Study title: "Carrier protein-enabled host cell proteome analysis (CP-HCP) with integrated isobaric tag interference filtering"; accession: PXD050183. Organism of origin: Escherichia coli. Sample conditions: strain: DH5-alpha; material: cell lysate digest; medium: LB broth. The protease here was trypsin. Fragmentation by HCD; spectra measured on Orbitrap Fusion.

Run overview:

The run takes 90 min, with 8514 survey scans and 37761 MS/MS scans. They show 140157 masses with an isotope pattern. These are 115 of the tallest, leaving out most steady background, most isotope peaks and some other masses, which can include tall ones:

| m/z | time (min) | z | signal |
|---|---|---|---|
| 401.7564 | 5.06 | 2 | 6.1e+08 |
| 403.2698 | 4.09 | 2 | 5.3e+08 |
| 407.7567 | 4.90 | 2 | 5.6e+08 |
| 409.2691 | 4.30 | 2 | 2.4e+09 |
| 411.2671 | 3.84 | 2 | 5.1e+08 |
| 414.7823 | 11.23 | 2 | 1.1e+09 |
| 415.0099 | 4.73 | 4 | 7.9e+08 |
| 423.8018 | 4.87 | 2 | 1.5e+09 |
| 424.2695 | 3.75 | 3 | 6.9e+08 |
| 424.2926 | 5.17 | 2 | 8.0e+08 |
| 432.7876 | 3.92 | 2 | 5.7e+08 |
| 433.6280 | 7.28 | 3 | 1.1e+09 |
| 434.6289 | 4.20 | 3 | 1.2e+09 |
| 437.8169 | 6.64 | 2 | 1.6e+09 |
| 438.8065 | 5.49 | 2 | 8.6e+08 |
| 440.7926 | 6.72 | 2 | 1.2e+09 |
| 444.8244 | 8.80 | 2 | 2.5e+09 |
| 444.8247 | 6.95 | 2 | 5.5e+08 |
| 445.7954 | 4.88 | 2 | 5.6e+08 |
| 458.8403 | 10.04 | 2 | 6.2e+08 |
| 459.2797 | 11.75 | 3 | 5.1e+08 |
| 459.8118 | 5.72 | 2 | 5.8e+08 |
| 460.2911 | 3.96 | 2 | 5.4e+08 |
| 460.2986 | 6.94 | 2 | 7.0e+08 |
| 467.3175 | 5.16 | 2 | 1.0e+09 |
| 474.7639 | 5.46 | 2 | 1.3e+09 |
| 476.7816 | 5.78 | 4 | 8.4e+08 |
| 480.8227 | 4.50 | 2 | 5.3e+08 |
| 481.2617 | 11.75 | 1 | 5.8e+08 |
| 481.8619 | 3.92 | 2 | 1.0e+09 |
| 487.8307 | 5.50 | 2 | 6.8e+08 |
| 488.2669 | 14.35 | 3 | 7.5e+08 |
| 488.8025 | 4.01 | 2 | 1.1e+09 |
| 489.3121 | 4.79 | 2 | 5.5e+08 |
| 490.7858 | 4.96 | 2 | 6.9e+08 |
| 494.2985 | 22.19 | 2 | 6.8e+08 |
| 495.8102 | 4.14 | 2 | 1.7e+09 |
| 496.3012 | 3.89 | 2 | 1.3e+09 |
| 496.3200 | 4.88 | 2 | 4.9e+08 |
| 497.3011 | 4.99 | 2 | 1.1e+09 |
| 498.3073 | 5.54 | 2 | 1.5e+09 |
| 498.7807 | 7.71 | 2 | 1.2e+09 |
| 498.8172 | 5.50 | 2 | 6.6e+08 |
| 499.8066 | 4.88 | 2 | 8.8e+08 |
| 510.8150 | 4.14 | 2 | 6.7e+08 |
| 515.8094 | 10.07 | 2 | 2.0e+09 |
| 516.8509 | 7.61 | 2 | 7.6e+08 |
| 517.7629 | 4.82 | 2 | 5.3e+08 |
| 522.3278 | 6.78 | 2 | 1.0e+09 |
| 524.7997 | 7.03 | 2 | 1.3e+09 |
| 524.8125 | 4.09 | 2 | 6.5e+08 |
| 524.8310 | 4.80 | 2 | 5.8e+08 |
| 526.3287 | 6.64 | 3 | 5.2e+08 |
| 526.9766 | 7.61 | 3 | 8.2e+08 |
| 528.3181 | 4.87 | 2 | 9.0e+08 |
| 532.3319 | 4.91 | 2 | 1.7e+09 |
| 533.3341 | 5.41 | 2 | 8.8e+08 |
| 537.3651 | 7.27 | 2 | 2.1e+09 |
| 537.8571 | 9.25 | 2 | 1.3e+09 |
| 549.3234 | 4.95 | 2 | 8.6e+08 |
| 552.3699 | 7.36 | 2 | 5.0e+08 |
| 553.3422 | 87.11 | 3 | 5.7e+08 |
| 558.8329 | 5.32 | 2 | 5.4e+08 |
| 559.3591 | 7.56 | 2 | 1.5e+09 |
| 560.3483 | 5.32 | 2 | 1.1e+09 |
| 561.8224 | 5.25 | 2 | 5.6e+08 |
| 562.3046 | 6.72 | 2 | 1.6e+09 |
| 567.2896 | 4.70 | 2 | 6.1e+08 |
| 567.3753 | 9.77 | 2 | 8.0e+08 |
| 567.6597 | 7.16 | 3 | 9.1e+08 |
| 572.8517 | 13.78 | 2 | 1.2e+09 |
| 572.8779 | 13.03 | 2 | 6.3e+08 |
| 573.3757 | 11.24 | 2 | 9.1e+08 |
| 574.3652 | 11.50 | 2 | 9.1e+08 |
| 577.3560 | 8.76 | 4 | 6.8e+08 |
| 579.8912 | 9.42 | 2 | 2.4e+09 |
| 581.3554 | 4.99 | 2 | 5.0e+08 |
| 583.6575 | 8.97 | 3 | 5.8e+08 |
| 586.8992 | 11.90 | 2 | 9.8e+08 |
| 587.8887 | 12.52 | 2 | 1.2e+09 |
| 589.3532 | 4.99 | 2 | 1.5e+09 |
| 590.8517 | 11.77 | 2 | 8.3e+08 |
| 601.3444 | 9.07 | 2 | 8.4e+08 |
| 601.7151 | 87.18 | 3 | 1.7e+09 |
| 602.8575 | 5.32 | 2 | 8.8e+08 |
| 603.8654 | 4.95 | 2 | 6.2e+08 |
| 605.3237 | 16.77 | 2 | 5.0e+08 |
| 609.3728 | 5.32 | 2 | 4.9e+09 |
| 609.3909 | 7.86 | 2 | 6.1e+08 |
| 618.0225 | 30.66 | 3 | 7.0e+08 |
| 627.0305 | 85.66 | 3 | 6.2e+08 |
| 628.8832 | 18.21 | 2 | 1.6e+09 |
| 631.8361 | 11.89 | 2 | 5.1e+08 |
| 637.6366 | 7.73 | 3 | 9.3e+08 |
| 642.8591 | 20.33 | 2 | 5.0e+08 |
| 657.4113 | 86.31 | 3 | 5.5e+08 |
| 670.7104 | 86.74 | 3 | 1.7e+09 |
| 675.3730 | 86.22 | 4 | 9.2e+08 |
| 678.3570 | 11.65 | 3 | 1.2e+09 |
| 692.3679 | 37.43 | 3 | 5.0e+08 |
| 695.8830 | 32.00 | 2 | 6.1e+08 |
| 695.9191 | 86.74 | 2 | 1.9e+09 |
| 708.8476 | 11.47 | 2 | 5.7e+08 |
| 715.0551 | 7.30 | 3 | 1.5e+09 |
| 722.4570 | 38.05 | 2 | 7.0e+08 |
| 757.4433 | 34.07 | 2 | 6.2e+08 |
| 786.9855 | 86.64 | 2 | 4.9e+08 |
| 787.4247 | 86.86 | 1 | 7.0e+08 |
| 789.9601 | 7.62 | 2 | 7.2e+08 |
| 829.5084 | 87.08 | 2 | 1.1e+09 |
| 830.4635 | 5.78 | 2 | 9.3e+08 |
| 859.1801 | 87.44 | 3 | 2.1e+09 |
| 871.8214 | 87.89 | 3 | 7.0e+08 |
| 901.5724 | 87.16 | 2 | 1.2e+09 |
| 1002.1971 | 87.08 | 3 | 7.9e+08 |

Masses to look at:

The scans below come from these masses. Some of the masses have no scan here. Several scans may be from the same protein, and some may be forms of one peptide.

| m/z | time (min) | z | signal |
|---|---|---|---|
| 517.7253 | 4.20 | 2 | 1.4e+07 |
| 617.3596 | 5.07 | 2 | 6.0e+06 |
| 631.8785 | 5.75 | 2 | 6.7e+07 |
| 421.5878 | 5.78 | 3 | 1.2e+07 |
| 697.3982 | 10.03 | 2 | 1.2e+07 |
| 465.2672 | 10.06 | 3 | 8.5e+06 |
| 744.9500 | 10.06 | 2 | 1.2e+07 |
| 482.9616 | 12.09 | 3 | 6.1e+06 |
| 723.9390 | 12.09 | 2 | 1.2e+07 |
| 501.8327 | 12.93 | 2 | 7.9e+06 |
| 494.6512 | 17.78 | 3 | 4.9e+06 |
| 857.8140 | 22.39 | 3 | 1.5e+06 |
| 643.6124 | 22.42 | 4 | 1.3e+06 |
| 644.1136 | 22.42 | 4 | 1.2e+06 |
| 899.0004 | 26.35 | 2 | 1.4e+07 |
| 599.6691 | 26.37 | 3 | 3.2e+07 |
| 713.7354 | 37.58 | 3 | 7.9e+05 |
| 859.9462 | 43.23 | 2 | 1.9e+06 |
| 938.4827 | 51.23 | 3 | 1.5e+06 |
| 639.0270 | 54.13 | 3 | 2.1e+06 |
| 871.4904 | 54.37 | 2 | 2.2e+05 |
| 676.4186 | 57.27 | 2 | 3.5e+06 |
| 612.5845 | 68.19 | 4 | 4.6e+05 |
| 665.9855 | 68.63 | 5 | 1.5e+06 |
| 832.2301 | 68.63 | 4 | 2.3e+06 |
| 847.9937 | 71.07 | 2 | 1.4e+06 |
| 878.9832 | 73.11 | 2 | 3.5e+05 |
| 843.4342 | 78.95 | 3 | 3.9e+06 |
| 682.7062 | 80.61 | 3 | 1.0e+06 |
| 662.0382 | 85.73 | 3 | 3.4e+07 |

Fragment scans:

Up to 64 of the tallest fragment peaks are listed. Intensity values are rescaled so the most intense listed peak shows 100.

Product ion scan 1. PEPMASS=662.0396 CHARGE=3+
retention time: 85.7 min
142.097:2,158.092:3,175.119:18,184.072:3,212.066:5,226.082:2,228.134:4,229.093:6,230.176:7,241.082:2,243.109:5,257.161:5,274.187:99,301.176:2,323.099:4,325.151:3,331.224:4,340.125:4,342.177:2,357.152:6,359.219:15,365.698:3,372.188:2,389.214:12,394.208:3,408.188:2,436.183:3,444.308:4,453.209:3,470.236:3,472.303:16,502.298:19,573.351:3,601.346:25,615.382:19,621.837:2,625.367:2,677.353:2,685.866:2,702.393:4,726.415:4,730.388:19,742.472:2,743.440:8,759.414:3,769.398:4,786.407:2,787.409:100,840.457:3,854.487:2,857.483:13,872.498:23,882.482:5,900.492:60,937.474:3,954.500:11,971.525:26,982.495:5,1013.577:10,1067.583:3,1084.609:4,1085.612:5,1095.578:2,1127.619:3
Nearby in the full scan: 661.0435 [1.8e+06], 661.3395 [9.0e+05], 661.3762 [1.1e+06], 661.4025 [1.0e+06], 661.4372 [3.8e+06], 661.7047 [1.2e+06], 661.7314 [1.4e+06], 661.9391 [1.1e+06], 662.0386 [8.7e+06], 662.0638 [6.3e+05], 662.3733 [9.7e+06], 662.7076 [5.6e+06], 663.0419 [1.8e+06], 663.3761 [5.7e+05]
Assigned peaks: 158.09 = y1-NH3, 175.12 = y1, 228.13 = int IN, 229.09 = int NN, 243.11 = int NQ, 257.16 = y2-NH3, 274.19 = y2, 342.18 = int INN, 357.15 = int NNQ, 372.19 = y3-NH3, 389.21 = y3, 470.24 = int INNQ, 502.30 = y4, 573.35 = a3, 601.35 = b3, 615.38 = y5, 726.42 = y6-NH3, 730.39 = b4, 743.44 = y6, 769.40 = b5-H2O, 787.41 = b5, 840.46 = y7-NH3, 857.48 = y7, 872.50 = a6, 882.48 = b6-H2O, 900.49 = b6, 954.50 = y8-NH3, 971.53 = y8, 1013.58 = b7, 1067.58 = y9-NH3, 1084.61 = y9, 1085.61 = y9 13C, 1127.62 = b8
Top candidate: [TMT6plex]-EIEEGLINNQILDVR (prob. 99%)
Source protein: DNA-directed RNA polymerase subunit omega (rpoZ, P0A802)

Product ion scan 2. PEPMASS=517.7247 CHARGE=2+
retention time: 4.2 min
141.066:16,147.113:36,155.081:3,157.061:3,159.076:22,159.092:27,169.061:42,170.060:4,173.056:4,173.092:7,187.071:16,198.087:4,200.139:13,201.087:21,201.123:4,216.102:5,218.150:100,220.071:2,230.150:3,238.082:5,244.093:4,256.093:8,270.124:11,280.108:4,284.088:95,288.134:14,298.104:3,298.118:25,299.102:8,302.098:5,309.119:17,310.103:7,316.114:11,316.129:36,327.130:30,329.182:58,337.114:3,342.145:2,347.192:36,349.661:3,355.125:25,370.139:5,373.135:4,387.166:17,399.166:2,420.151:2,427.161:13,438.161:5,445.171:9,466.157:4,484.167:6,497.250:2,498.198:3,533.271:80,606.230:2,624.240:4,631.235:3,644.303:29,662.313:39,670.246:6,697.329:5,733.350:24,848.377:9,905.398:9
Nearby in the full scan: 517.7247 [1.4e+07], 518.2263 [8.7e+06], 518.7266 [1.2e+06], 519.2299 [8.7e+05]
Assigned peaks: -
Top candidate: no confident match

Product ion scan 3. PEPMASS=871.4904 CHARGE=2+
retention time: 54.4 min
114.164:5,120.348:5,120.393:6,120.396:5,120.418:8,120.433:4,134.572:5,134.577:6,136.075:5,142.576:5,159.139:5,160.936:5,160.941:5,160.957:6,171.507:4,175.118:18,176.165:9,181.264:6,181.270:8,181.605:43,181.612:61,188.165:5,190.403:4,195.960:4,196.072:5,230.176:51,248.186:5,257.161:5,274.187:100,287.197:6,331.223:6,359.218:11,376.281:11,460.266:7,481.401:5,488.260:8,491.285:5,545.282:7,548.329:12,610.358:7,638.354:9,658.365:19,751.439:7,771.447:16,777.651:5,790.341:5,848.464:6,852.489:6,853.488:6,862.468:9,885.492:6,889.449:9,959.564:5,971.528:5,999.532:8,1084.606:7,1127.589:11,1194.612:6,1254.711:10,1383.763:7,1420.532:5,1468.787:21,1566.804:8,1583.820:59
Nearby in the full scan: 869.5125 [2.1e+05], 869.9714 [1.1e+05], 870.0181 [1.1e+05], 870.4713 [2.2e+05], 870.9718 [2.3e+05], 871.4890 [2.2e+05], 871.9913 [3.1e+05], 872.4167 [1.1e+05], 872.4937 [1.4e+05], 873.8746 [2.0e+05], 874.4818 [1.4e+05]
Against scan 1, this peptide measures about 242.13 Da lighter. Shared peaks include that scan's y1, y2, y8 and y9. Moved by the same mass: that scan's b3 to 359.22 (b1 here), b4 to 488.26 (b2 here), b5 to 545.28 (b3 here), b6 to 658.37 (b4 here), b7 to 771.45 (b5 here).
Assigned peaks: 175.12 = y1, 257.16 = y2-NH3, 274.19 = y2, 331.22 = a1, 359.22 = b1, 460.27 = a2, 488.26 = b2, 545.28 = b3, 658.37 = b4, 771.45 = b5, 862.47 = parent-H2O++, 885.49 = b6, 971.53 = y8, 999.53 = b7, 1084.61 = y9, 1127.59 = b8, 1254.71 = y11, 1383.76 = y12, 1468.79 = b11
Top candidate: [TMT6plex]-EEGLINNQILDVR (prob. 99%)
Source protein: DNA-directed RNA polymerase subunit omega (rpoZ, P0A802)

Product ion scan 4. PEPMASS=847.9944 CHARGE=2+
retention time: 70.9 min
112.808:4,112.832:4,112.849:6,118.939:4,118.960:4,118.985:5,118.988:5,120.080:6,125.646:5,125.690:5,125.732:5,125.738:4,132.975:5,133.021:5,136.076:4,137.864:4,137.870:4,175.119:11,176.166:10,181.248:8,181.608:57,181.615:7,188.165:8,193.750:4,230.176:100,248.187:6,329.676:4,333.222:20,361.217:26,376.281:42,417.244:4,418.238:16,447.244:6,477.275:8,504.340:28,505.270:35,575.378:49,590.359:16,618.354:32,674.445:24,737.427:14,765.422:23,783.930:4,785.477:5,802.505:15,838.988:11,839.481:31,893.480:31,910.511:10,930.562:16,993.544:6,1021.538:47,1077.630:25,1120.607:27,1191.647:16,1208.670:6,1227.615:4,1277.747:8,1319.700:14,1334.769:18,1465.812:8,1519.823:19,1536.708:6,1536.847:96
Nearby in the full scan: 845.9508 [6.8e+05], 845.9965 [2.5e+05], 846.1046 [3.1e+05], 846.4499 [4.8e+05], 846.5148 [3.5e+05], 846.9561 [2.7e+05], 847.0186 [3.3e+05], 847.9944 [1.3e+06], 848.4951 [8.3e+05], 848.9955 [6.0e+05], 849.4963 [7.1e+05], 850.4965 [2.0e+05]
Assigned peaks: 120.08 = Imm-F, 333.22 = a1, 361.22 = b1, 376.28 = y1, 418.24 = b2, 477.28 = a3, 504.34 = y2, 505.27 = b3, 575.38 = y3, 590.36 = a4, 618.35 = b4, 674.45 = y4, 737.43 = a5, 765.42 = b5, 785.48 = y5-NH3, 802.51 = y5, 838.99 = parent-H2O++, 839.48 = parent-NH3++, 893.48 = b6, 930.56 = y6, 993.54 = a7, 1021.54 = b7, 1077.63 = y7, 1120.61 = b8, 1191.65 = b9, 1277.75 = y9, 1319.70 = b10, 1334.77 = y10
Top candidate: [TMT6plex]-MGSLFQQVAQK[TMT6plex] (prob. 99%)
Source protein: Chaperone protein Skp (skp, P0AEU9)

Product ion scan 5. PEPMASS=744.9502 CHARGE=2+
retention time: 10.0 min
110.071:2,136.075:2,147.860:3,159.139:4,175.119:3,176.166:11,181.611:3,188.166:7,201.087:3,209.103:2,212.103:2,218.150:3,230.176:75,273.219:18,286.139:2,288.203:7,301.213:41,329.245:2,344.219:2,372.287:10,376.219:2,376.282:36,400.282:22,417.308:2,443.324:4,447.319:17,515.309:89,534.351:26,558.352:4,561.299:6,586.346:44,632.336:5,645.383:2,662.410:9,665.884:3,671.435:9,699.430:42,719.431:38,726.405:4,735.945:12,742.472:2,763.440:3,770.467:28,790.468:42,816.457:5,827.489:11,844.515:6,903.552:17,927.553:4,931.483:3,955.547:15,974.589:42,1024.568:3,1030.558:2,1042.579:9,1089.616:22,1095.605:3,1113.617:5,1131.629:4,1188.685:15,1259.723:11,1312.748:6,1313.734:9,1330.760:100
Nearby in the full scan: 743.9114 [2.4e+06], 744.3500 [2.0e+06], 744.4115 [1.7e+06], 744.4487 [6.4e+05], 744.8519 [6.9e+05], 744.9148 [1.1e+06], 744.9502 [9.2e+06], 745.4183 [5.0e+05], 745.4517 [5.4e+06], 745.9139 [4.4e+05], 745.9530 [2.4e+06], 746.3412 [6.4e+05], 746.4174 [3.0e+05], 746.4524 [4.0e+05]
Assigned peaks: 273.22 = a1, 286.14 = int VDA, 301.21 = b1, 372.29 = a2, 376.28 = y1, 400.28 = b2, 447.32 = y2, 515.31 = b3, 534.35 = y3, 558.35 = a4, 586.35 = b4, 645.38 = y4-NH3, 662.41 = y4, 671.44 = a5, 699.43 = b5, 719.43 = y5, 735.95 = parent-H2O++, 742.47 = a6, 770.47 = b6, 790.47 = y6, 827.49 = b7, 903.55 = y7, 927.55 = a8, 955.55 = b8, 974.59 = y8, 1024.57 = b9-H2O, 1042.58 = b9, 1089.62 = y9, 1095.61 = b10-H2O, 1113.62 = b10, 1188.69 = y10
Top candidate: [TMT6plex]-AVDALAGQSAK[TMT6plex] (prob. 99%)
Source protein: USG-1 protein (usg, P08390)

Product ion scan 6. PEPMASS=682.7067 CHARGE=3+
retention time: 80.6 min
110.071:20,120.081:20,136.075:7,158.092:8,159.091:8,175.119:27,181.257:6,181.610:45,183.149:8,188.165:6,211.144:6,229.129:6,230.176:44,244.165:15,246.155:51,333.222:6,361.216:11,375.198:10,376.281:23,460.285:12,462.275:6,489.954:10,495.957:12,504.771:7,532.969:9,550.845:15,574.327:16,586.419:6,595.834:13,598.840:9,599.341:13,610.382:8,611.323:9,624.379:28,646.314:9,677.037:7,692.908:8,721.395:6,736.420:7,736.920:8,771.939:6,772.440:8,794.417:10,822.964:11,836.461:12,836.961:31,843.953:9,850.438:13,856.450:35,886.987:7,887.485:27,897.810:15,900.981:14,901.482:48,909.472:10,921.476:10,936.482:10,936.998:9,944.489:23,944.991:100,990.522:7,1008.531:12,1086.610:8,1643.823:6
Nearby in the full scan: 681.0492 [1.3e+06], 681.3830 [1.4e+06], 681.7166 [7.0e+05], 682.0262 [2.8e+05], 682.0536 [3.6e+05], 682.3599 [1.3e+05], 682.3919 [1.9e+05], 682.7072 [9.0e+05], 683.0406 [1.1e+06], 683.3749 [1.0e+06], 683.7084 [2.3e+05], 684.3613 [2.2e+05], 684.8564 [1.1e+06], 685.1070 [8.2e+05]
Assigned peaks: 120.08 = Imm-F, 158.09 = y1-NH3, 175.12 = y1, 229.13 = y2-NH3, 246.16 = y2, 333.22 = a1, 361.22 = b1, 375.20 = y3, 460.29 = b2, 574.33 = b3, 595.83 = b8++, 598.84 = y11++, 599.34 = y11++ 13C, 646.31 = y6, 677.04 = parent-NH3+++, 721.40 = b4, 736.42 = b11++, 736.92 = b11++ 13C, 771.94 = b12++, 772.44 = b12++ 13C, 836.46 = b13++, 850.44 = b5, 856.45 = y8, 900.98 = b14++, 921.48 = b6, 936.48 = b15++
Top candidate: [TMT6plex]-MVNFEALRPLAAEEAR (prob. 99%)
Source protein: USG-1 protein (usg, P08390)

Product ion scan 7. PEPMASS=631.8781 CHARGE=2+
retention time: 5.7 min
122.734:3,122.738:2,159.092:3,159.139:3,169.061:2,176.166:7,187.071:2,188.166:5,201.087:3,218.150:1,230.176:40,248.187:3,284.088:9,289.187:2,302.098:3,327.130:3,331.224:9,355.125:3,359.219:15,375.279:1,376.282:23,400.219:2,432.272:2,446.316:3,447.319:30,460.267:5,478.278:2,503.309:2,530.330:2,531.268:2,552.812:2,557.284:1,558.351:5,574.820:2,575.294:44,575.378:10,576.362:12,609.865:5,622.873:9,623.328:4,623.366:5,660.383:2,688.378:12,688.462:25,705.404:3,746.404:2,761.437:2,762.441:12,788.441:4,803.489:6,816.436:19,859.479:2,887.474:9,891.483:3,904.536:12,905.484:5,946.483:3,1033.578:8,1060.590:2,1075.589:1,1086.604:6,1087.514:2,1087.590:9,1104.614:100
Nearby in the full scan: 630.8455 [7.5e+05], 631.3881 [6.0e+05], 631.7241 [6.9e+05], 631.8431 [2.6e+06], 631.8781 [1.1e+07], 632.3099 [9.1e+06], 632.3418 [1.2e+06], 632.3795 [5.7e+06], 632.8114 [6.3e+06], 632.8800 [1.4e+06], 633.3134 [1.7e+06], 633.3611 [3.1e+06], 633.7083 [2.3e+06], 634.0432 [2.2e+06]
Assigned peaks: 331.22 = a1, 359.22 = b1, 376.28 = y1, 432.27 = a2, 447.32 = y2, 460.27 = b2, 557.28 = b3-H2O, 558.35 = y3-NH3, 575.29 = b3, 575.38 = y3, 622.87 = parent-H2O++, 623.37 = parent-NH3++, 660.38 = a4, 688.38 = b4, 688.46 = y4, 788.44 = a5, 803.49 = y5, 816.44 = b5, 859.48 = a6, 887.47 = b6, 904.54 = y6
Top candidate: [TMT6plex]-ETDLQAK[TMT6plex] (prob. 99%)
Source protein: Chaperone protein Skp (skp, P0AEU9)

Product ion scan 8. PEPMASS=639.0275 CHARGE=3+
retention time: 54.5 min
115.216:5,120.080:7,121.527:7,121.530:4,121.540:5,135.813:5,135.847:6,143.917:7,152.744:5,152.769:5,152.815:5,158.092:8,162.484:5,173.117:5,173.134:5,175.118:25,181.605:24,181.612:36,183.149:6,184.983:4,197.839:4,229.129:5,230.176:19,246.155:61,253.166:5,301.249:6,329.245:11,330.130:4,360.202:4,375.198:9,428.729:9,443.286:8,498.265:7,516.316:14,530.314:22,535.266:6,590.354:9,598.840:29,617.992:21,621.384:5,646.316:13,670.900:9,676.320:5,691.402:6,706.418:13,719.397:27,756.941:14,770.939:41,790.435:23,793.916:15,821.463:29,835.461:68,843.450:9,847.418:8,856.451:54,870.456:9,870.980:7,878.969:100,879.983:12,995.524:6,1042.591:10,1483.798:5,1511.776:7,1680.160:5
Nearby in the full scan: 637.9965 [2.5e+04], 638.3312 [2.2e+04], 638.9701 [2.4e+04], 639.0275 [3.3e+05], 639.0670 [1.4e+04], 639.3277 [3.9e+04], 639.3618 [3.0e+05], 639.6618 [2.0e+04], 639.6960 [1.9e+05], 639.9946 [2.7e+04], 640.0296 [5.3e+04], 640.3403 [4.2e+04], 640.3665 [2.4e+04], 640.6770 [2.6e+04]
Relative to scan 6, this peptide measures about 131.04 Da lighter. Shared peaks include scan 6's y1, y2, y3, y6, y8 and y11++. Shifted by that mass: that scan's b2 to 329.25 (b1 here), b3 to 443.29 (b2 here), b4 to 590.35 (b3 here), b5 to 719.40 (b4 here), b6 to 790.44 (b5 here).
Assigned peaks: 120.08 = Imm-F, 158.09 = y1-NH3, 175.12 = y1, 229.13 = y2-NH3, 246.16 = y2, 301.25 = a1, 329.25 = b1, 330.13 = int AEE, 375.20 = y3, 428.73 = y8++, 443.29 = b2, 498.27 = y9-NH3++, 530.31 = b7++, 590.35 = b3, 598.84 = y11++, 646.32 = y6, 670.90 = b10++, 691.40 = a4, 706.42 = b11++, 719.40 = b4, 770.94 = b12++, 790.44 = b5, 793.92 = y14++, 835.46 = b13++, 856.45 = y8, 870.98 = b14++, 995.52 = y9-NH3, 1042.59 = b7-NH3
Top candidate: [TMT6plex]-VNFEALRPLAAEEAR (prob. 99%)
Source protein: USG-1 protein (usg, P08390)

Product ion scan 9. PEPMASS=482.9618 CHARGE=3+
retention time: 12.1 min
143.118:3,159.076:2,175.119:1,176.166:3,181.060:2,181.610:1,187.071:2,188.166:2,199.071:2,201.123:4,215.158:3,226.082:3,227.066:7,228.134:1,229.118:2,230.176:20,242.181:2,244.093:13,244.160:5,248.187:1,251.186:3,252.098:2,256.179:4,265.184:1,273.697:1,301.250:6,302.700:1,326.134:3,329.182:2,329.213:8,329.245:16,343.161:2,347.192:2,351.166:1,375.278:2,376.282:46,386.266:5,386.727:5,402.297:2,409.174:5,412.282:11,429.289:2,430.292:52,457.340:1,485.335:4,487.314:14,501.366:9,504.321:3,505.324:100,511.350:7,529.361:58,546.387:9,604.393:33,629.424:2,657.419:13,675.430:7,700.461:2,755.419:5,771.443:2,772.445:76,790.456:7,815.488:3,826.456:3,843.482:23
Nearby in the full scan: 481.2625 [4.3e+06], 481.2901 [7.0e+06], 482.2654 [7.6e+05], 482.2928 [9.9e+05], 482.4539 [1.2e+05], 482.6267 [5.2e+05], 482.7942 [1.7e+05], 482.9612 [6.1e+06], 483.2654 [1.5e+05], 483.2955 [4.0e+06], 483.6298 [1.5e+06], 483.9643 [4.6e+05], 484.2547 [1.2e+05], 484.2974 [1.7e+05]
Assigned peaks: 159.08 = int DA-CO, 187.07 = int DA, 244.16 = y2-H2O++, 301.25 = a1, 302.70 = y3++, 329.21 = y4-H2O++, 329.25 = b1, 376.28 = y1, 386.73 = y5-H2O++, 402.30 = a2, 412.28 = b2-H2O, 430.29 = b2, 487.31 = y2-H2O, 501.37 = a3, 505.32 = y2, 511.35 = b3-H2O, 529.36 = b3, 604.39 = y3, 629.42 = a4, 657.42 = b4, 675.43 = y4, 755.42 = b5-NH3, 772.45 = b5, 790.46 = y5, 815.49 = a6, 826.46 = b6-NH3, 843.48 = b6
Top candidate: [TMT6plex]-VTVQDAVEK[TMT6plex] (prob. 99%)
Source protein: DNA-directed RNA polymerase subunit omega (rpoZ, P0A802)

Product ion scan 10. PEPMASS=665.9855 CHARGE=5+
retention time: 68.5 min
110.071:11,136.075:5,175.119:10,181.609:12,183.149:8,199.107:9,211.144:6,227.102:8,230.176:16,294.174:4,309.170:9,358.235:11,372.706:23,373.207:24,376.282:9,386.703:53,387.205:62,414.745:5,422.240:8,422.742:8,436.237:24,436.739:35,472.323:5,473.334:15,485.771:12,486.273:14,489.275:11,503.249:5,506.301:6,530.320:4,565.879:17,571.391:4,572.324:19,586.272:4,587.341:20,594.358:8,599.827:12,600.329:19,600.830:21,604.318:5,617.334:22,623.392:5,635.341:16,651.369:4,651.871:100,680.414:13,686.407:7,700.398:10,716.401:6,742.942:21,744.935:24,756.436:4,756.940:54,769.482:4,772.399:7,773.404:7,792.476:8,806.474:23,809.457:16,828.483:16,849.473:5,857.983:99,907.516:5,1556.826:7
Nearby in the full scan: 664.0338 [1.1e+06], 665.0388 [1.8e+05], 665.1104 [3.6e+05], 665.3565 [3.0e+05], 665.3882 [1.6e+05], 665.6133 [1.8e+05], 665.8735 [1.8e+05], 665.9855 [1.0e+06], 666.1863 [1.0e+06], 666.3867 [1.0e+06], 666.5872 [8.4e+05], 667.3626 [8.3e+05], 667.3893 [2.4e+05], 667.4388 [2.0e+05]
Assigned peaks: 175.12 = y1, 183.15 = int PL-CO, 199.11 = int PE-CO, 211.14 = int PL, 227.10 = int PE, 358.24 = b1, 472.32 = y4, 489.28 = b2, 530.32 = int GK[TMT6plex]D, 565.88 = y8++, 571.39 = y5, 572.32 = y13+++, 587.34 = int NDK[TMT6plex], 594.36 = b7++, 617.33 = b3, 623.39 = y9++, 651.87 = b8++, 680.41 = y10++, 700.40 = b9++, 716.40 = b4, 744.94 = y11++, 756.94 = b10++, 773.40 = b5, 806.47 = b11++, 809.46 = y12++, 849.47 = y13-NH3++, 857.98 = y13++, 907.52 = y14++
Top candidate: [TMT6plex]-QMQVGGK[TMT6plex]DPLVPEENDK[TMT6plex]TTVIALR (prob. 99%)
Source protein: DNA-directed RNA polymerase subunit omega (rpoZ, P0A802)

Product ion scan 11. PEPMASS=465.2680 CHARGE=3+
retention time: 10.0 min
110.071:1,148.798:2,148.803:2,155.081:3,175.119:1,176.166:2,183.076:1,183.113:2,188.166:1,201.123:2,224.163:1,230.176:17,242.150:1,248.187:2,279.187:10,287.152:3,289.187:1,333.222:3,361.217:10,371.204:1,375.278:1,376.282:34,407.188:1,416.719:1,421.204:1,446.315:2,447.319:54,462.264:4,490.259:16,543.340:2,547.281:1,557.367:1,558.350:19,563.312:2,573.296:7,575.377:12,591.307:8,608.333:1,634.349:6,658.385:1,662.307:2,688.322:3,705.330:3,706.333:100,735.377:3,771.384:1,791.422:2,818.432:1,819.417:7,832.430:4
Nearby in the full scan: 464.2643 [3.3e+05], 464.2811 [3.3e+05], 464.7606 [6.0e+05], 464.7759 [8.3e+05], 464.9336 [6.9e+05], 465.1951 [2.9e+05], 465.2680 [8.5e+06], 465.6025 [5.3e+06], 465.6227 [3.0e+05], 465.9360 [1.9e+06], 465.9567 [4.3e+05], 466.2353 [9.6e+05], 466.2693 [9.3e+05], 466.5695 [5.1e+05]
Against scan 7, this peptide measures about 131.04 Da heavier. Shared peaks include that scan's y1, y2 and y3. Moved by the same mass: that scan's b1 to 490.26 (b2 here), b2 to 591.31 (b3 here), b3 to 706.33 (b4 here), b4 to 819.42 (b5 here).
Assigned peaks: 224.16 = y2++, 333.22 = a1, 361.22 = b1, 376.28 = y1, 447.32 = y2, 462.26 = a2, 490.26 = b2, 557.37 = y3-H2O, 558.35 = y3-NH3, 563.31 = a3, 573.30 = b3-H2O, 575.38 = y3, 591.31 = b3, 688.32 = b4-H2O, 706.33 = b4, 791.42 = a5, 819.42 = b5
Top candidate: [TMT6plex]-METDLQAK[TMT6plex] (prob. 99%)
Source protein: Chaperone protein Skp (skp, P0AEU9)

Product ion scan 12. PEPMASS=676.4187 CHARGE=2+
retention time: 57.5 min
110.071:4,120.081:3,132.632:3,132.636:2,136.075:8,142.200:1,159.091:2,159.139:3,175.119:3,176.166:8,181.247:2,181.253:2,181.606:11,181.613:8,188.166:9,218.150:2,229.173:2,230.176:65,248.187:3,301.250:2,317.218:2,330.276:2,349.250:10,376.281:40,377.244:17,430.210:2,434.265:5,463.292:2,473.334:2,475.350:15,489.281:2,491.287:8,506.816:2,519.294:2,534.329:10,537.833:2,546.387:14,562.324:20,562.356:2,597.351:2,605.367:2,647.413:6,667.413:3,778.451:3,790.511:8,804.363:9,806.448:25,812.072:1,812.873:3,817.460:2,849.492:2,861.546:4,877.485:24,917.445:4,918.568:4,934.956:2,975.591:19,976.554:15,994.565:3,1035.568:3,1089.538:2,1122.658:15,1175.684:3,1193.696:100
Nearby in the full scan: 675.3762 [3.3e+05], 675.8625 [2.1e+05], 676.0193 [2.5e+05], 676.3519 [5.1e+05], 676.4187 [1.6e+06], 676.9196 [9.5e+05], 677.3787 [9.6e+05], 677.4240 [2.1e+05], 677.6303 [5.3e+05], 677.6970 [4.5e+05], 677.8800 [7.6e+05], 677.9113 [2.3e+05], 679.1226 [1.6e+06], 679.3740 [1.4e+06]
Assigned peaks: 120.08 = Imm-F, 349.25 = a1, 376.28 = y1, 377.24 = b1, 434.27 = b2, 463.29 = a3, 475.35 = y2, 491.29 = b3, 534.33 = a4, 546.39 = y3, 562.32 = b4, 667.41 = parent-H2O++, 778.45 = a6, 790.51 = y5, 806.45 = b6, 849.49 = a7, 861.55 = y6, 877.49 = b7, 918.57 = y7, 975.59 = y8, 976.55 = b8
Top candidate: [TMT6plex]-FGGALMAVK[TMT6plex] (prob. 99%)
Source protein: USG-1 protein (usg, P08390)

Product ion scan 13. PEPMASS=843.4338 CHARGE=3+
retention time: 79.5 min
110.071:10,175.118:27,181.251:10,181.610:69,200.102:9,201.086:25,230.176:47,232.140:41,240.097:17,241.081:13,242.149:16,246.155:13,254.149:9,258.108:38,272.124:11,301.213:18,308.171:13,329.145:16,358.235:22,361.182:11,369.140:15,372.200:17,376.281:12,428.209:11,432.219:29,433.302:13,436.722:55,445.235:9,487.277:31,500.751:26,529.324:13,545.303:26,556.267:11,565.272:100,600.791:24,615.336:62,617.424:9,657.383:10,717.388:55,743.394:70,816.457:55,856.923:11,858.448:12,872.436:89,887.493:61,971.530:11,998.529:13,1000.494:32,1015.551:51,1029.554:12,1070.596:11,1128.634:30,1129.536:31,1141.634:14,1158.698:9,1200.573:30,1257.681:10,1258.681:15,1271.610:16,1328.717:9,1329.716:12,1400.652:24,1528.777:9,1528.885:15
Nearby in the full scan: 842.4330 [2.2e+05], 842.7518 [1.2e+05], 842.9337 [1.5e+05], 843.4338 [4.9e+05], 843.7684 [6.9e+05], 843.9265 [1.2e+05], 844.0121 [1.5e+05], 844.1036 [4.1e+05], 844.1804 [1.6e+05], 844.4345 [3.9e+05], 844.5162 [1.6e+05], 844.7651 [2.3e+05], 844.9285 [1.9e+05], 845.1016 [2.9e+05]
Assigned peaks: 175.12 = y1, 200.10 = int QA, 201.09 = int EA, 232.14 = y2, 240.10 = int EQ-H2O, 242.15 = int LQ, 258.11 = int EQ, 272.12 = int EAA, 329.15 = int QEA, 358.24 = b1, 361.18 = y3, 432.22 = y4, 487.28 = b2, 545.30 = y5, 615.34 = b3, 717.39 = y7, 743.39 = b4, 816.46 = y8, 872.44 = b5, 887.49 = y9, 998.53 = y10-NH3, 1000.49 = b6, 1015.55 = y10, 1128.63 = y11, 1129.54 = b7, 1200.57 = b8, 1257.68 = y12, 1258.68 = y12 13C, 1271.61 = b9, 1328.72 = y13, 1329.72 = y13 13C, 1400.65 = b10, 1528.78 = y15
Top candidate: [TMT6plex]-QEQQEQEAAELQAVTAIAEGR (prob. 99%)
Source protein: DNA-directed RNA polymerase subunit omega (rpoZ, P0A802)

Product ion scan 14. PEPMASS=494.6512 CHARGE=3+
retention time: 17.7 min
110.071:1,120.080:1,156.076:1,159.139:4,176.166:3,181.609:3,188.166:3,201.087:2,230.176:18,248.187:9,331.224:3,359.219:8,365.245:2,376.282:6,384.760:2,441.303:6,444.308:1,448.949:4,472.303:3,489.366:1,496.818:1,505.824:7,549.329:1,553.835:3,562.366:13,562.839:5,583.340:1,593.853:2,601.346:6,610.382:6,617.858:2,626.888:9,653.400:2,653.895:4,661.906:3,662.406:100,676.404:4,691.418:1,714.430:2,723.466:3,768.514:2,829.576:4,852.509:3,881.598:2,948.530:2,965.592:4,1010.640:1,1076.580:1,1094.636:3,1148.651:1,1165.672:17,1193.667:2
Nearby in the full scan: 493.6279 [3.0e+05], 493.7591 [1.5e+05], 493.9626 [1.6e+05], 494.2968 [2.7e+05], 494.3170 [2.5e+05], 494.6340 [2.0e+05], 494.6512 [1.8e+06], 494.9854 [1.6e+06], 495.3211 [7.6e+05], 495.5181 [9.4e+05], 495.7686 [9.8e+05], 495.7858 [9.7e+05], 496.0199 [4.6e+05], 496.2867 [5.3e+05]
Assigned peaks: 110.07 = Imm-H, 331.22 = a1, 359.22 = b1, 376.28 = y1, 444.31 = a2, 472.30 = b2, 489.37 = y2, 496.82 = y6-H2O++, 505.82 = y6++, 553.84 = b7++, 562.37 = y7++, 1010.64 = y6
Top candidate: [TMT6plex]-ELRHEVLK[TMT6plex] (prob. 85%); or something else (prob. 15%)
Source protein: Glutamine transport ATP-binding protein GlnQ (glnQ, P10346)

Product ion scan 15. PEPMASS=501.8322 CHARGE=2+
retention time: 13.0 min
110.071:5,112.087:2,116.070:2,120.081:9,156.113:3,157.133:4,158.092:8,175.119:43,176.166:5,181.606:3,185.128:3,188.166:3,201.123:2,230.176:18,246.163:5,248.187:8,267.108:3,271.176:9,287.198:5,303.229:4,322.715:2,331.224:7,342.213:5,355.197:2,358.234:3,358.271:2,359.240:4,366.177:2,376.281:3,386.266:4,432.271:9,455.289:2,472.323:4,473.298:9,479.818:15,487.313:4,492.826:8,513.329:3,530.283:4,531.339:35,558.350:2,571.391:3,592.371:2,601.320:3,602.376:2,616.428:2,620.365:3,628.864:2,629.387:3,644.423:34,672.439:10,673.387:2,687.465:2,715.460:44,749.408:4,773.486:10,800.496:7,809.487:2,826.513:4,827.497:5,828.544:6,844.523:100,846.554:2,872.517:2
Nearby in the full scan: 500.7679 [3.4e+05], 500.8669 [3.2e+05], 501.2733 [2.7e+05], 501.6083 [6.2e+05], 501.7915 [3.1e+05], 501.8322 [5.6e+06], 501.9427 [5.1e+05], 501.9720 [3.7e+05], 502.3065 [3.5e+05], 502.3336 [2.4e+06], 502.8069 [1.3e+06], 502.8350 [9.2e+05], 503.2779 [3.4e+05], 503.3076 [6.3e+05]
Compared with scan 10, this peptide measures about 2323.24 Da lighter. Recurring here: scan 10's y1, y4 and y5.
Assigned peaks: 112.09 = Imm-R-NH3, 157.13 = int IA-CO, 158.09 = y1-NH3, 175.12 = y1, 185.13 = int IA, 201.12 = int TV, 271.18 = y2-NH3, 303.23 = a1, 331.22 = b1, 342.21 = y3-NH3, 359.24 = y3, 432.27 = b2, 455.29 = y4-NH3, 472.32 = y4, 492.83 = parent-H2O++, 513.33 = b3-H2O, 531.34 = b3, 571.39 = y5, 616.43 = a4, 644.42 = b4, 672.44 = y6, 687.47 = a5, 715.46 = b5, 828.54 = b6
Top candidate: [TMT6plex]-TTVIALR (prob. 99%)
Source protein: DNA-directed RNA polymerase subunit omega (rpoZ, P0A802)

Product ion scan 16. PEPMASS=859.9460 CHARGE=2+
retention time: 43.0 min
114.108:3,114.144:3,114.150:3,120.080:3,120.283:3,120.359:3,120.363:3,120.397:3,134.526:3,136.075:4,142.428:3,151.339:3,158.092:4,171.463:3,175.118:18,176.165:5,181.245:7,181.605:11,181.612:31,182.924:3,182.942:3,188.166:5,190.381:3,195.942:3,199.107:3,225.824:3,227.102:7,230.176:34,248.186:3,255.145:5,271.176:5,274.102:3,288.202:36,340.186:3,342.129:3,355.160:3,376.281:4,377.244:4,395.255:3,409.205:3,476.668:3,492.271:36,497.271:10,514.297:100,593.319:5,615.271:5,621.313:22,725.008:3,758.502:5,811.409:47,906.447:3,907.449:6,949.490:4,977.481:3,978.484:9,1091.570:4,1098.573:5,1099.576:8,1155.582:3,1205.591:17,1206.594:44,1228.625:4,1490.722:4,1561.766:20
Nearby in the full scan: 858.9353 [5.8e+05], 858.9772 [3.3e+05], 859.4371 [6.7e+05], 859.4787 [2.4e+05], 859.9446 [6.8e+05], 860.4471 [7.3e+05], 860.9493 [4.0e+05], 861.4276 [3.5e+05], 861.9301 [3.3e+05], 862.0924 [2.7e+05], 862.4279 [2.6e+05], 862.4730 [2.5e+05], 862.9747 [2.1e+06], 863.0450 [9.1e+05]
Assigned peaks: 120.08 = Imm-F, 158.09 = y1-NH3, 175.12 = y1, 199.11 = int PT, 227.10 = int EP, 271.18 = y2-NH3, 288.20 = y2, 340.19 = int PEL, 342.13 = int DEP, 377.24 = b1, 492.27 = b2, 497.27 = y4-NH3, 514.30 = y4, 593.32 = a3, 621.31 = b3, 906.45 = b6, 949.49 = a7, 977.48 = b7, 1098.57 = y10, 1205.59 = b9
Top candidate: [TMT6plex]-FDEPTSALDPELR (prob. 99%)
Source protein: Glutamine transport ATP-binding protein GlnQ (glnQ, P10346)

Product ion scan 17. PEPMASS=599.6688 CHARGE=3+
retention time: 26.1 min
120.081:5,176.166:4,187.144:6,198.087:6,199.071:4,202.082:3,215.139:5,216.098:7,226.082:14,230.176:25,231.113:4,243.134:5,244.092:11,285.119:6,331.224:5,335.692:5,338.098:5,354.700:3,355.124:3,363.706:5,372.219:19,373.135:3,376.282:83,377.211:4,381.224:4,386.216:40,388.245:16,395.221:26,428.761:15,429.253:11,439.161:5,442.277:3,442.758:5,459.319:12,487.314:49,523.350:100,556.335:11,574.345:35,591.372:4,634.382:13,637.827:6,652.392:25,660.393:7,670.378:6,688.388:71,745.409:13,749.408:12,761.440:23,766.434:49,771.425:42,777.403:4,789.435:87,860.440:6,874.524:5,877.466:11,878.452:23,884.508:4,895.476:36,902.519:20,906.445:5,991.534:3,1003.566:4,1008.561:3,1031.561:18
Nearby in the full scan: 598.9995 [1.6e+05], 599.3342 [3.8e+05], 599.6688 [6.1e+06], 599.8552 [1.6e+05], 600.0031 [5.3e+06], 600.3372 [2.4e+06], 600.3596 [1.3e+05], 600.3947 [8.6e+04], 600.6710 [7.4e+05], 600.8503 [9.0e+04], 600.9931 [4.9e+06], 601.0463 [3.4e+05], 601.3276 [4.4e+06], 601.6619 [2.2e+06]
Assigned peaks: 120.08 = Imm-F, 187.14 = int TL-CO, 198.09 = int NT-H2O, 202.08 = int SN, 215.14 = int TL, 216.10 = int NT, 226.08 = int EN-H2O, 243.13 = int LE, 244.09 = int EN, 331.22 = b1, 376.28 = y1, 388.25 = b2, 459.32 = a3, 487.31 = b3, 523.35 = y2, 556.34 = b4-H2O, 574.35 = b4, 634.38 = y3-H2O, 652.39 = y3, 660.39 = a5, 670.38 = b5-H2O, 688.39 = b5, 749.41 = y4-NH3, 761.44 = a6, 766.43 = y4, 771.43 = b6-H2O, 789.44 = b6, 874.52 = a7, 877.47 = y5-H2O, 878.45 = y5-NH3, 884.51 = b7-H2O, 895.48 = y5, 902.52 = b7, 991.53 = y6-NH3, 1003.57 = a8, 1008.56 = y6, 1031.56 = b8
Top candidate: [TMT6plex]-TGVSNTLENEFK[TMT6plex] (prob. 99%)
Source protein: Chaperone protein Skp (skp, P0AEU9)

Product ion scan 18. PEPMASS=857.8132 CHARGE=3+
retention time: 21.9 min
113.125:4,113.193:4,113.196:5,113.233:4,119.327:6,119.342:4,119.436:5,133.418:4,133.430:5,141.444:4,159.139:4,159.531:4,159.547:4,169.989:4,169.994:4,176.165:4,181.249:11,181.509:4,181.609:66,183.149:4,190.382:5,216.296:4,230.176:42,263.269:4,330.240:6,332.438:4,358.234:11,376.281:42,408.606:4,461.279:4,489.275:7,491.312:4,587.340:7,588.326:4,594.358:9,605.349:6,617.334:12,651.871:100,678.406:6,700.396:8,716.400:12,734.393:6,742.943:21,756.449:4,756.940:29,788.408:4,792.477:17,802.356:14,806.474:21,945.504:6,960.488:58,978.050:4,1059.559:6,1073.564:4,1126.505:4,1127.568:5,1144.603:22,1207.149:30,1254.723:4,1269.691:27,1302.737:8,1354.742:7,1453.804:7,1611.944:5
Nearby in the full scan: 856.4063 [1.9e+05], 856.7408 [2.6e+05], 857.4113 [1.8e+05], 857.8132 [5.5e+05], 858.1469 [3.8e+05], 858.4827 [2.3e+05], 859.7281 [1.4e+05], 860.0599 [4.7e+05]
Compared with scan 10, the neutral mass is about 754.47 Da lighter. Shared peaks include scan 10's b2, b3, b4, b7++, b8++, b9++, b10++ and b11++.
Assigned peaks: 330.24 = a1, 358.23 = b1, 376.28 = y1, 461.28 = a2, 489.28 = b2, 491.31 = y2, 587.34 = y3-H2O, 588.33 = y3-NH3, 594.36 = b7++, 605.35 = y3, 617.33 = b3, 651.87 = b8++, 700.40 = b9++, 716.40 = b4, 734.39 = y4, 756.94 = b10++, 806.47 = b11++, 960.49 = y6, 978.05 = y14++, 1059.56 = y7, 1269.69 = y9, 1302.74 = b8, 1611.94 = b11
Top candidate: [TMT6plex]-QMQVGGK[TMT6plex]DPLVPEENDK[TMT6plex] (prob. 99%)
Source protein: DNA-directed RNA polymerase subunit omega (rpoZ, P0A802)

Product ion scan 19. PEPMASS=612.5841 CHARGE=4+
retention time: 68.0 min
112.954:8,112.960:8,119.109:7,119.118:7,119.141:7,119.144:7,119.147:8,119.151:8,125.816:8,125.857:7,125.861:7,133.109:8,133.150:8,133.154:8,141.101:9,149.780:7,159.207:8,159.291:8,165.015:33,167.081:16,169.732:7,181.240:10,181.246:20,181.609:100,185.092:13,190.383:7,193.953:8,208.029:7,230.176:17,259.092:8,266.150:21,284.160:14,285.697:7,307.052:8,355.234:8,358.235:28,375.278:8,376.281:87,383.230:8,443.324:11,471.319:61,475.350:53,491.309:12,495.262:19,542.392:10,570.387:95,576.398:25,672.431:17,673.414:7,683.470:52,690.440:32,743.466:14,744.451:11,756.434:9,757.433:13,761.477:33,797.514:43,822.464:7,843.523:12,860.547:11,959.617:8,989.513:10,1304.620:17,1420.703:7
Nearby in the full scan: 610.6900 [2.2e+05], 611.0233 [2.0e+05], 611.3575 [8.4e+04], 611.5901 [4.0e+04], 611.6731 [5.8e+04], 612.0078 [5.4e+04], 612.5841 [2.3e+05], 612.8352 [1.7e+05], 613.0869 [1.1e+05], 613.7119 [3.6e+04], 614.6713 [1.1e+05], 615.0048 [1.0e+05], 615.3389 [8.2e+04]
Assigned peaks: -
Top candidate: unknown

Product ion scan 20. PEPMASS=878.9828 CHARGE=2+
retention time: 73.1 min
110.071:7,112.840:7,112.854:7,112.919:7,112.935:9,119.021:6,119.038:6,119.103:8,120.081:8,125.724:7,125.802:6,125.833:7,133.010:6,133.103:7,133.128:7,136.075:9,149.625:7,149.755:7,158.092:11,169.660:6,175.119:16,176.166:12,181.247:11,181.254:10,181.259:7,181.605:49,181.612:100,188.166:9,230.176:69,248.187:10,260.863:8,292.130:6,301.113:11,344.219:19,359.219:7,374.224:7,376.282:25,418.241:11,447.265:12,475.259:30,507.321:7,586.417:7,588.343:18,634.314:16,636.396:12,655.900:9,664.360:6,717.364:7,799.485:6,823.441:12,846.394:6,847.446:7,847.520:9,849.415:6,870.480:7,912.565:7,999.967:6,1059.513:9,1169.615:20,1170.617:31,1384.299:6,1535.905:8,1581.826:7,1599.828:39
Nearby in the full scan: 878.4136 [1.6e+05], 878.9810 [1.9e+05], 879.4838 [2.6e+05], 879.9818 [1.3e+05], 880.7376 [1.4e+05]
Assigned peaks: 158.09 = y1-NH3, 175.12 = y1, 418.24 = y4, 447.27 = a2, 475.26 = b2, 588.34 = b3, 634.31 = y6, 846.39 = y8, 1169.62 = y11
Top candidate: [TMT6plex]-NMLPLLPDSEGSVR (prob. 99%)
Source protein: USG-1 protein (usg, P08390)

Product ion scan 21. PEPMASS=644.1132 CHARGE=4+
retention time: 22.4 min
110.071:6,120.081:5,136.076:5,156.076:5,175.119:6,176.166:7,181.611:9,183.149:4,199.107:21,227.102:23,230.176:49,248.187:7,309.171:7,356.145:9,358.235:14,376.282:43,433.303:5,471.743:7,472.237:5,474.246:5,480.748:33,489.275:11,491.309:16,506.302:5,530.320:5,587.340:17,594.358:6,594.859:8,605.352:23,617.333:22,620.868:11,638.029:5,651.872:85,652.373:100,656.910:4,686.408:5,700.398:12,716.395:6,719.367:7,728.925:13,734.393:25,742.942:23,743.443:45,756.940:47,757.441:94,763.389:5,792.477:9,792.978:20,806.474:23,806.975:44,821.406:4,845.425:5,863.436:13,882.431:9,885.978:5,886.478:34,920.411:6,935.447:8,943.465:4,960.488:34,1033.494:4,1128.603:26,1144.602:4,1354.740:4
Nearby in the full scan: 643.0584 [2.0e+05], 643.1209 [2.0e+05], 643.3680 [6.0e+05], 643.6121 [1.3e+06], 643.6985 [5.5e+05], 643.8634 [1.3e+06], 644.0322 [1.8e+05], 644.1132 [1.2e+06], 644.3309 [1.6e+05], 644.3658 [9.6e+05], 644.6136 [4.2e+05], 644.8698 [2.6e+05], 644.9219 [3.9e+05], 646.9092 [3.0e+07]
Assigned peaks: 199.11 = int PE-CO, 227.10 = int PE, 358.24 = b1, 376.28 = y1, 471.74 = y6-H2O++, 472.24 = y6-NH3++, 480.75 = y6++, 489.28 = b2, 491.31 = y2, 530.32 = int GK[TMT6plex]D, 587.34 = y3-H2O, 594.36 = b7++, 594.86 = b7++ 13C, 605.35 = y3, 617.33 = b3, 651.87 = b8++, 652.37 = y14+++, 700.40 = b9++, 716.40 = b4, 734.39 = y4, 756.94 = b10++, 757.44 = b10++ 13C, 806.47 = b11++, 806.98 = b11++ 13C, 845.43 = y5-H2O, 863.44 = y5, 943.47 = y6-NH3, 960.49 = y6
Top candidate: [TMT6plex]-QMQVGGK[TMT6plex]DPLVPEENDK[TMT6plex] at M+2 (prob. 99%)
Source protein: DNA-directed RNA polymerase subunit omega (rpoZ, P0A802)

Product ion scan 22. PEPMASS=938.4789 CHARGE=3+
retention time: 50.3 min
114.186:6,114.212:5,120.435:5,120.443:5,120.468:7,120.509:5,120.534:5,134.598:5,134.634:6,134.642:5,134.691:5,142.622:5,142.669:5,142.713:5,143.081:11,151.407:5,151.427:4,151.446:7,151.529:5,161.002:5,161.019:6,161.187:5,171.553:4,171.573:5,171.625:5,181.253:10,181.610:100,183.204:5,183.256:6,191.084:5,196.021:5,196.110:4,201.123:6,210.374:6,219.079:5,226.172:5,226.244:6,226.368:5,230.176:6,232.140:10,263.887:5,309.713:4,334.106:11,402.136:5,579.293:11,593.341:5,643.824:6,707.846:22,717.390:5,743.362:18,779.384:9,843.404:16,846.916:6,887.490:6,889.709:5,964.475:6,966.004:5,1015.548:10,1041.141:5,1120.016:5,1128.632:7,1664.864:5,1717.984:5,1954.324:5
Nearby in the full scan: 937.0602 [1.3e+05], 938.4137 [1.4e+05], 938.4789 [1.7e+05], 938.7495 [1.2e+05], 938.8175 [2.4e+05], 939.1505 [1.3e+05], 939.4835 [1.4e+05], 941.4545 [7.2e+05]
Compared with scan 13, this peptide measures about 285.14 Da heavier. Recurring here: that scan's y2, y7, y9, y10 and y11.
Assigned peaks: 232.14 = y2, 579.29 = b7++, 707.85 = b9++, 717.39 = y7, 743.36 = b10++, 843.40 = b12++, 887.49 = y9, 1015.55 = y10, 1128.63 = y11
Top candidate: [TMT6plex]-ERQEQQEQEAAELQAVTAIAEGR (prob. 90%)
Source protein: DNA-directed RNA polymerase subunit omega (rpoZ, P0A802)

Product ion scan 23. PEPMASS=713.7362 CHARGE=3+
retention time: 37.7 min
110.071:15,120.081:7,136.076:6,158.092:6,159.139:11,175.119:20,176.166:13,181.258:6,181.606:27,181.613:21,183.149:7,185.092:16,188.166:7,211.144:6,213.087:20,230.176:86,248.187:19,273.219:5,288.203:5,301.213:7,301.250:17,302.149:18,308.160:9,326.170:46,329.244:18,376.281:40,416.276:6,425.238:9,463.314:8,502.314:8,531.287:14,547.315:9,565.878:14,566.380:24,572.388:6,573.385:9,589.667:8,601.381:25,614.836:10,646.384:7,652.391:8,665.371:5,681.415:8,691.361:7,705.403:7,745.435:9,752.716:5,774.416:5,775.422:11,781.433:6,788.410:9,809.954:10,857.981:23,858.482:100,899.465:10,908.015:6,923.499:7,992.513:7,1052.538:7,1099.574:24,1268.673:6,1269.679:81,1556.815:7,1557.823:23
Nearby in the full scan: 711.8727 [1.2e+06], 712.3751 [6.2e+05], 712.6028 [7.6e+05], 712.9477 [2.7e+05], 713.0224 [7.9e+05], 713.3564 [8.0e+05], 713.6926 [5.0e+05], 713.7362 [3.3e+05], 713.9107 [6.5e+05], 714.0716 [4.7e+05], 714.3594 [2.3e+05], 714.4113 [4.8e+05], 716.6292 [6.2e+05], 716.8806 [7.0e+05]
Against scan 10, the neutral mass is about 1186.70 Da lighter. Shared peaks include scan 10's y1, y8++ and y13++.
Assigned peaks: 158.09 = y1-NH3, 175.12 = y1, 185.09 = a2, 213.09 = b2, 288.20 = y2, 308.16 = b3-H2O, 326.17 = b3, 425.24 = b4, 565.88 = y8++, 857.98 = y13++
Top candidate: DPLVPEENDK[TMT6plex]TTVIALR (prob. 85%); or something else (prob. 15%)
Source protein: DNA-directed RNA polymerase subunit omega (rpoZ, P0A802)

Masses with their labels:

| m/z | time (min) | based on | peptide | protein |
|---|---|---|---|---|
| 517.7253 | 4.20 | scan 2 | no label | - |
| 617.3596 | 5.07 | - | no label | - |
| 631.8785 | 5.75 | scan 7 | [TMT6plex]-ETDLQAK[TMT6plex] | skp |
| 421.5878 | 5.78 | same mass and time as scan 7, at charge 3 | [TMT6plex]-ETDLQAK[TMT6plex] | skp |
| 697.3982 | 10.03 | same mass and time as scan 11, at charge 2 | [TMT6plex]-METDLQAK[TMT6plex] | skp |
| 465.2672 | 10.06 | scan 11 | [TMT6plex]-METDLQAK[TMT6plex] | skp |
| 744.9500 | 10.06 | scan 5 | [TMT6plex]-AVDALAGQSAK[TMT6plex] | usg |
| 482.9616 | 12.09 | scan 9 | [TMT6plex]-VTVQDAVEK[TMT6plex] | rpoZ |
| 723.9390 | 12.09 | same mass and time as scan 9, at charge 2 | [TMT6plex]-VTVQDAVEK[TMT6plex] | rpoZ |
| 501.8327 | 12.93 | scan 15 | [TMT6plex]-TTVIALR | rpoZ |
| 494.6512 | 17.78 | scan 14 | [TMT6plex]-ELRHEVLK[TMT6plex] | glnQ |
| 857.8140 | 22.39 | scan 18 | [TMT6plex]-QMQVGGK[TMT6plex]DPLVPEENDK[TMT6plex] | rpoZ |
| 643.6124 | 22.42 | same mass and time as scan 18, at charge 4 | [TMT6plex]-QMQVGGK[TMT6plex]DPLVPEENDK[TMT6plex] | rpoZ |
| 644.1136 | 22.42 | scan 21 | [TMT6plex]-QMQVGGK[TMT6plex]DPLVPEENDK[TMT6plex] at M+2 | rpoZ |
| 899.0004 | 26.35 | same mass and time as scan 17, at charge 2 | [TMT6plex]-TGVSNTLENEFK[TMT6plex] | skp |
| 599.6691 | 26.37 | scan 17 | [TMT6plex]-TGVSNTLENEFK[TMT6plex] | skp |
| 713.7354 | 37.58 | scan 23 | DPLVPEENDK[TMT6plex]TTVIALR | rpoZ |
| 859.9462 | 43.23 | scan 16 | [TMT6plex]-FDEPTSALDPELR | glnQ |
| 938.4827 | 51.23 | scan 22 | [TMT6plex]-ERQEQQEQEAAELQAVTAIAEGR | rpoZ |
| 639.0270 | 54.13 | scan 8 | [TMT6plex]-VNFEALRPLAAEEAR | usg |
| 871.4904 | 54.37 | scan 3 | [TMT6plex]-EEGLINNQILDVR | rpoZ |
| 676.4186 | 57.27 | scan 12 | [TMT6plex]-FGGALMAVK[TMT6plex] | usg |
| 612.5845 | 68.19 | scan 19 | no label | - |
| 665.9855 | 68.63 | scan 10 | [TMT6plex]-QMQVGGK[TMT6plex]DPLVPEENDK[TMT6plex]TTVIALR | rpoZ |
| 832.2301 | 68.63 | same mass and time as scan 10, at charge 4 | [TMT6plex]-QMQVGGK[TMT6plex]DPLVPEENDK[TMT6plex]TTVIALR | rpoZ |
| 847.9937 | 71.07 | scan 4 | [TMT6plex]-MGSLFQQVAQK[TMT6plex] | skp |
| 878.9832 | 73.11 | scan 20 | [TMT6plex]-NMLPLLPDSEGSVR | usg |
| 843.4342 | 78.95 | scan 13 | [TMT6plex]-QEQQEQEAAELQAVTAIAEGR | rpoZ |
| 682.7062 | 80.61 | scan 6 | [TMT6plex]-MVNFEALRPLAAEEAR | usg |
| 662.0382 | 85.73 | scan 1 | [TMT6plex]-EIEEGLINNQILDVR | rpoZ |

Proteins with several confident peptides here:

- Scans 1, 3, 9, 10, 13, 15, 18, 21, 22 and 23: 9 peptides of DNA-directed RNA polymerase subunit omega (rpoZ, P0A802). These scans cover residues 4-12 and 29-90 of its 91 residues.
- Scans 4, 7, 11 and 17: 4 peptides of Chaperone protein Skp (skp, P0AEU9). These scans cover residues 29-51 and 60-67 of its 161 residues.
- Scans 5, 6, 8, 12 and 20: 5 peptides of USG-1 protein (usg, P08390). These scans cover residues 168-178, 198-211, 247-262 and 318-326 of its 337 residues.
- Scans 14 and 16: 2 peptides of Glutamine transport ATP-binding protein GlnQ (glnQ, P10346). These scans cover residues 160-177 of its 240 residues.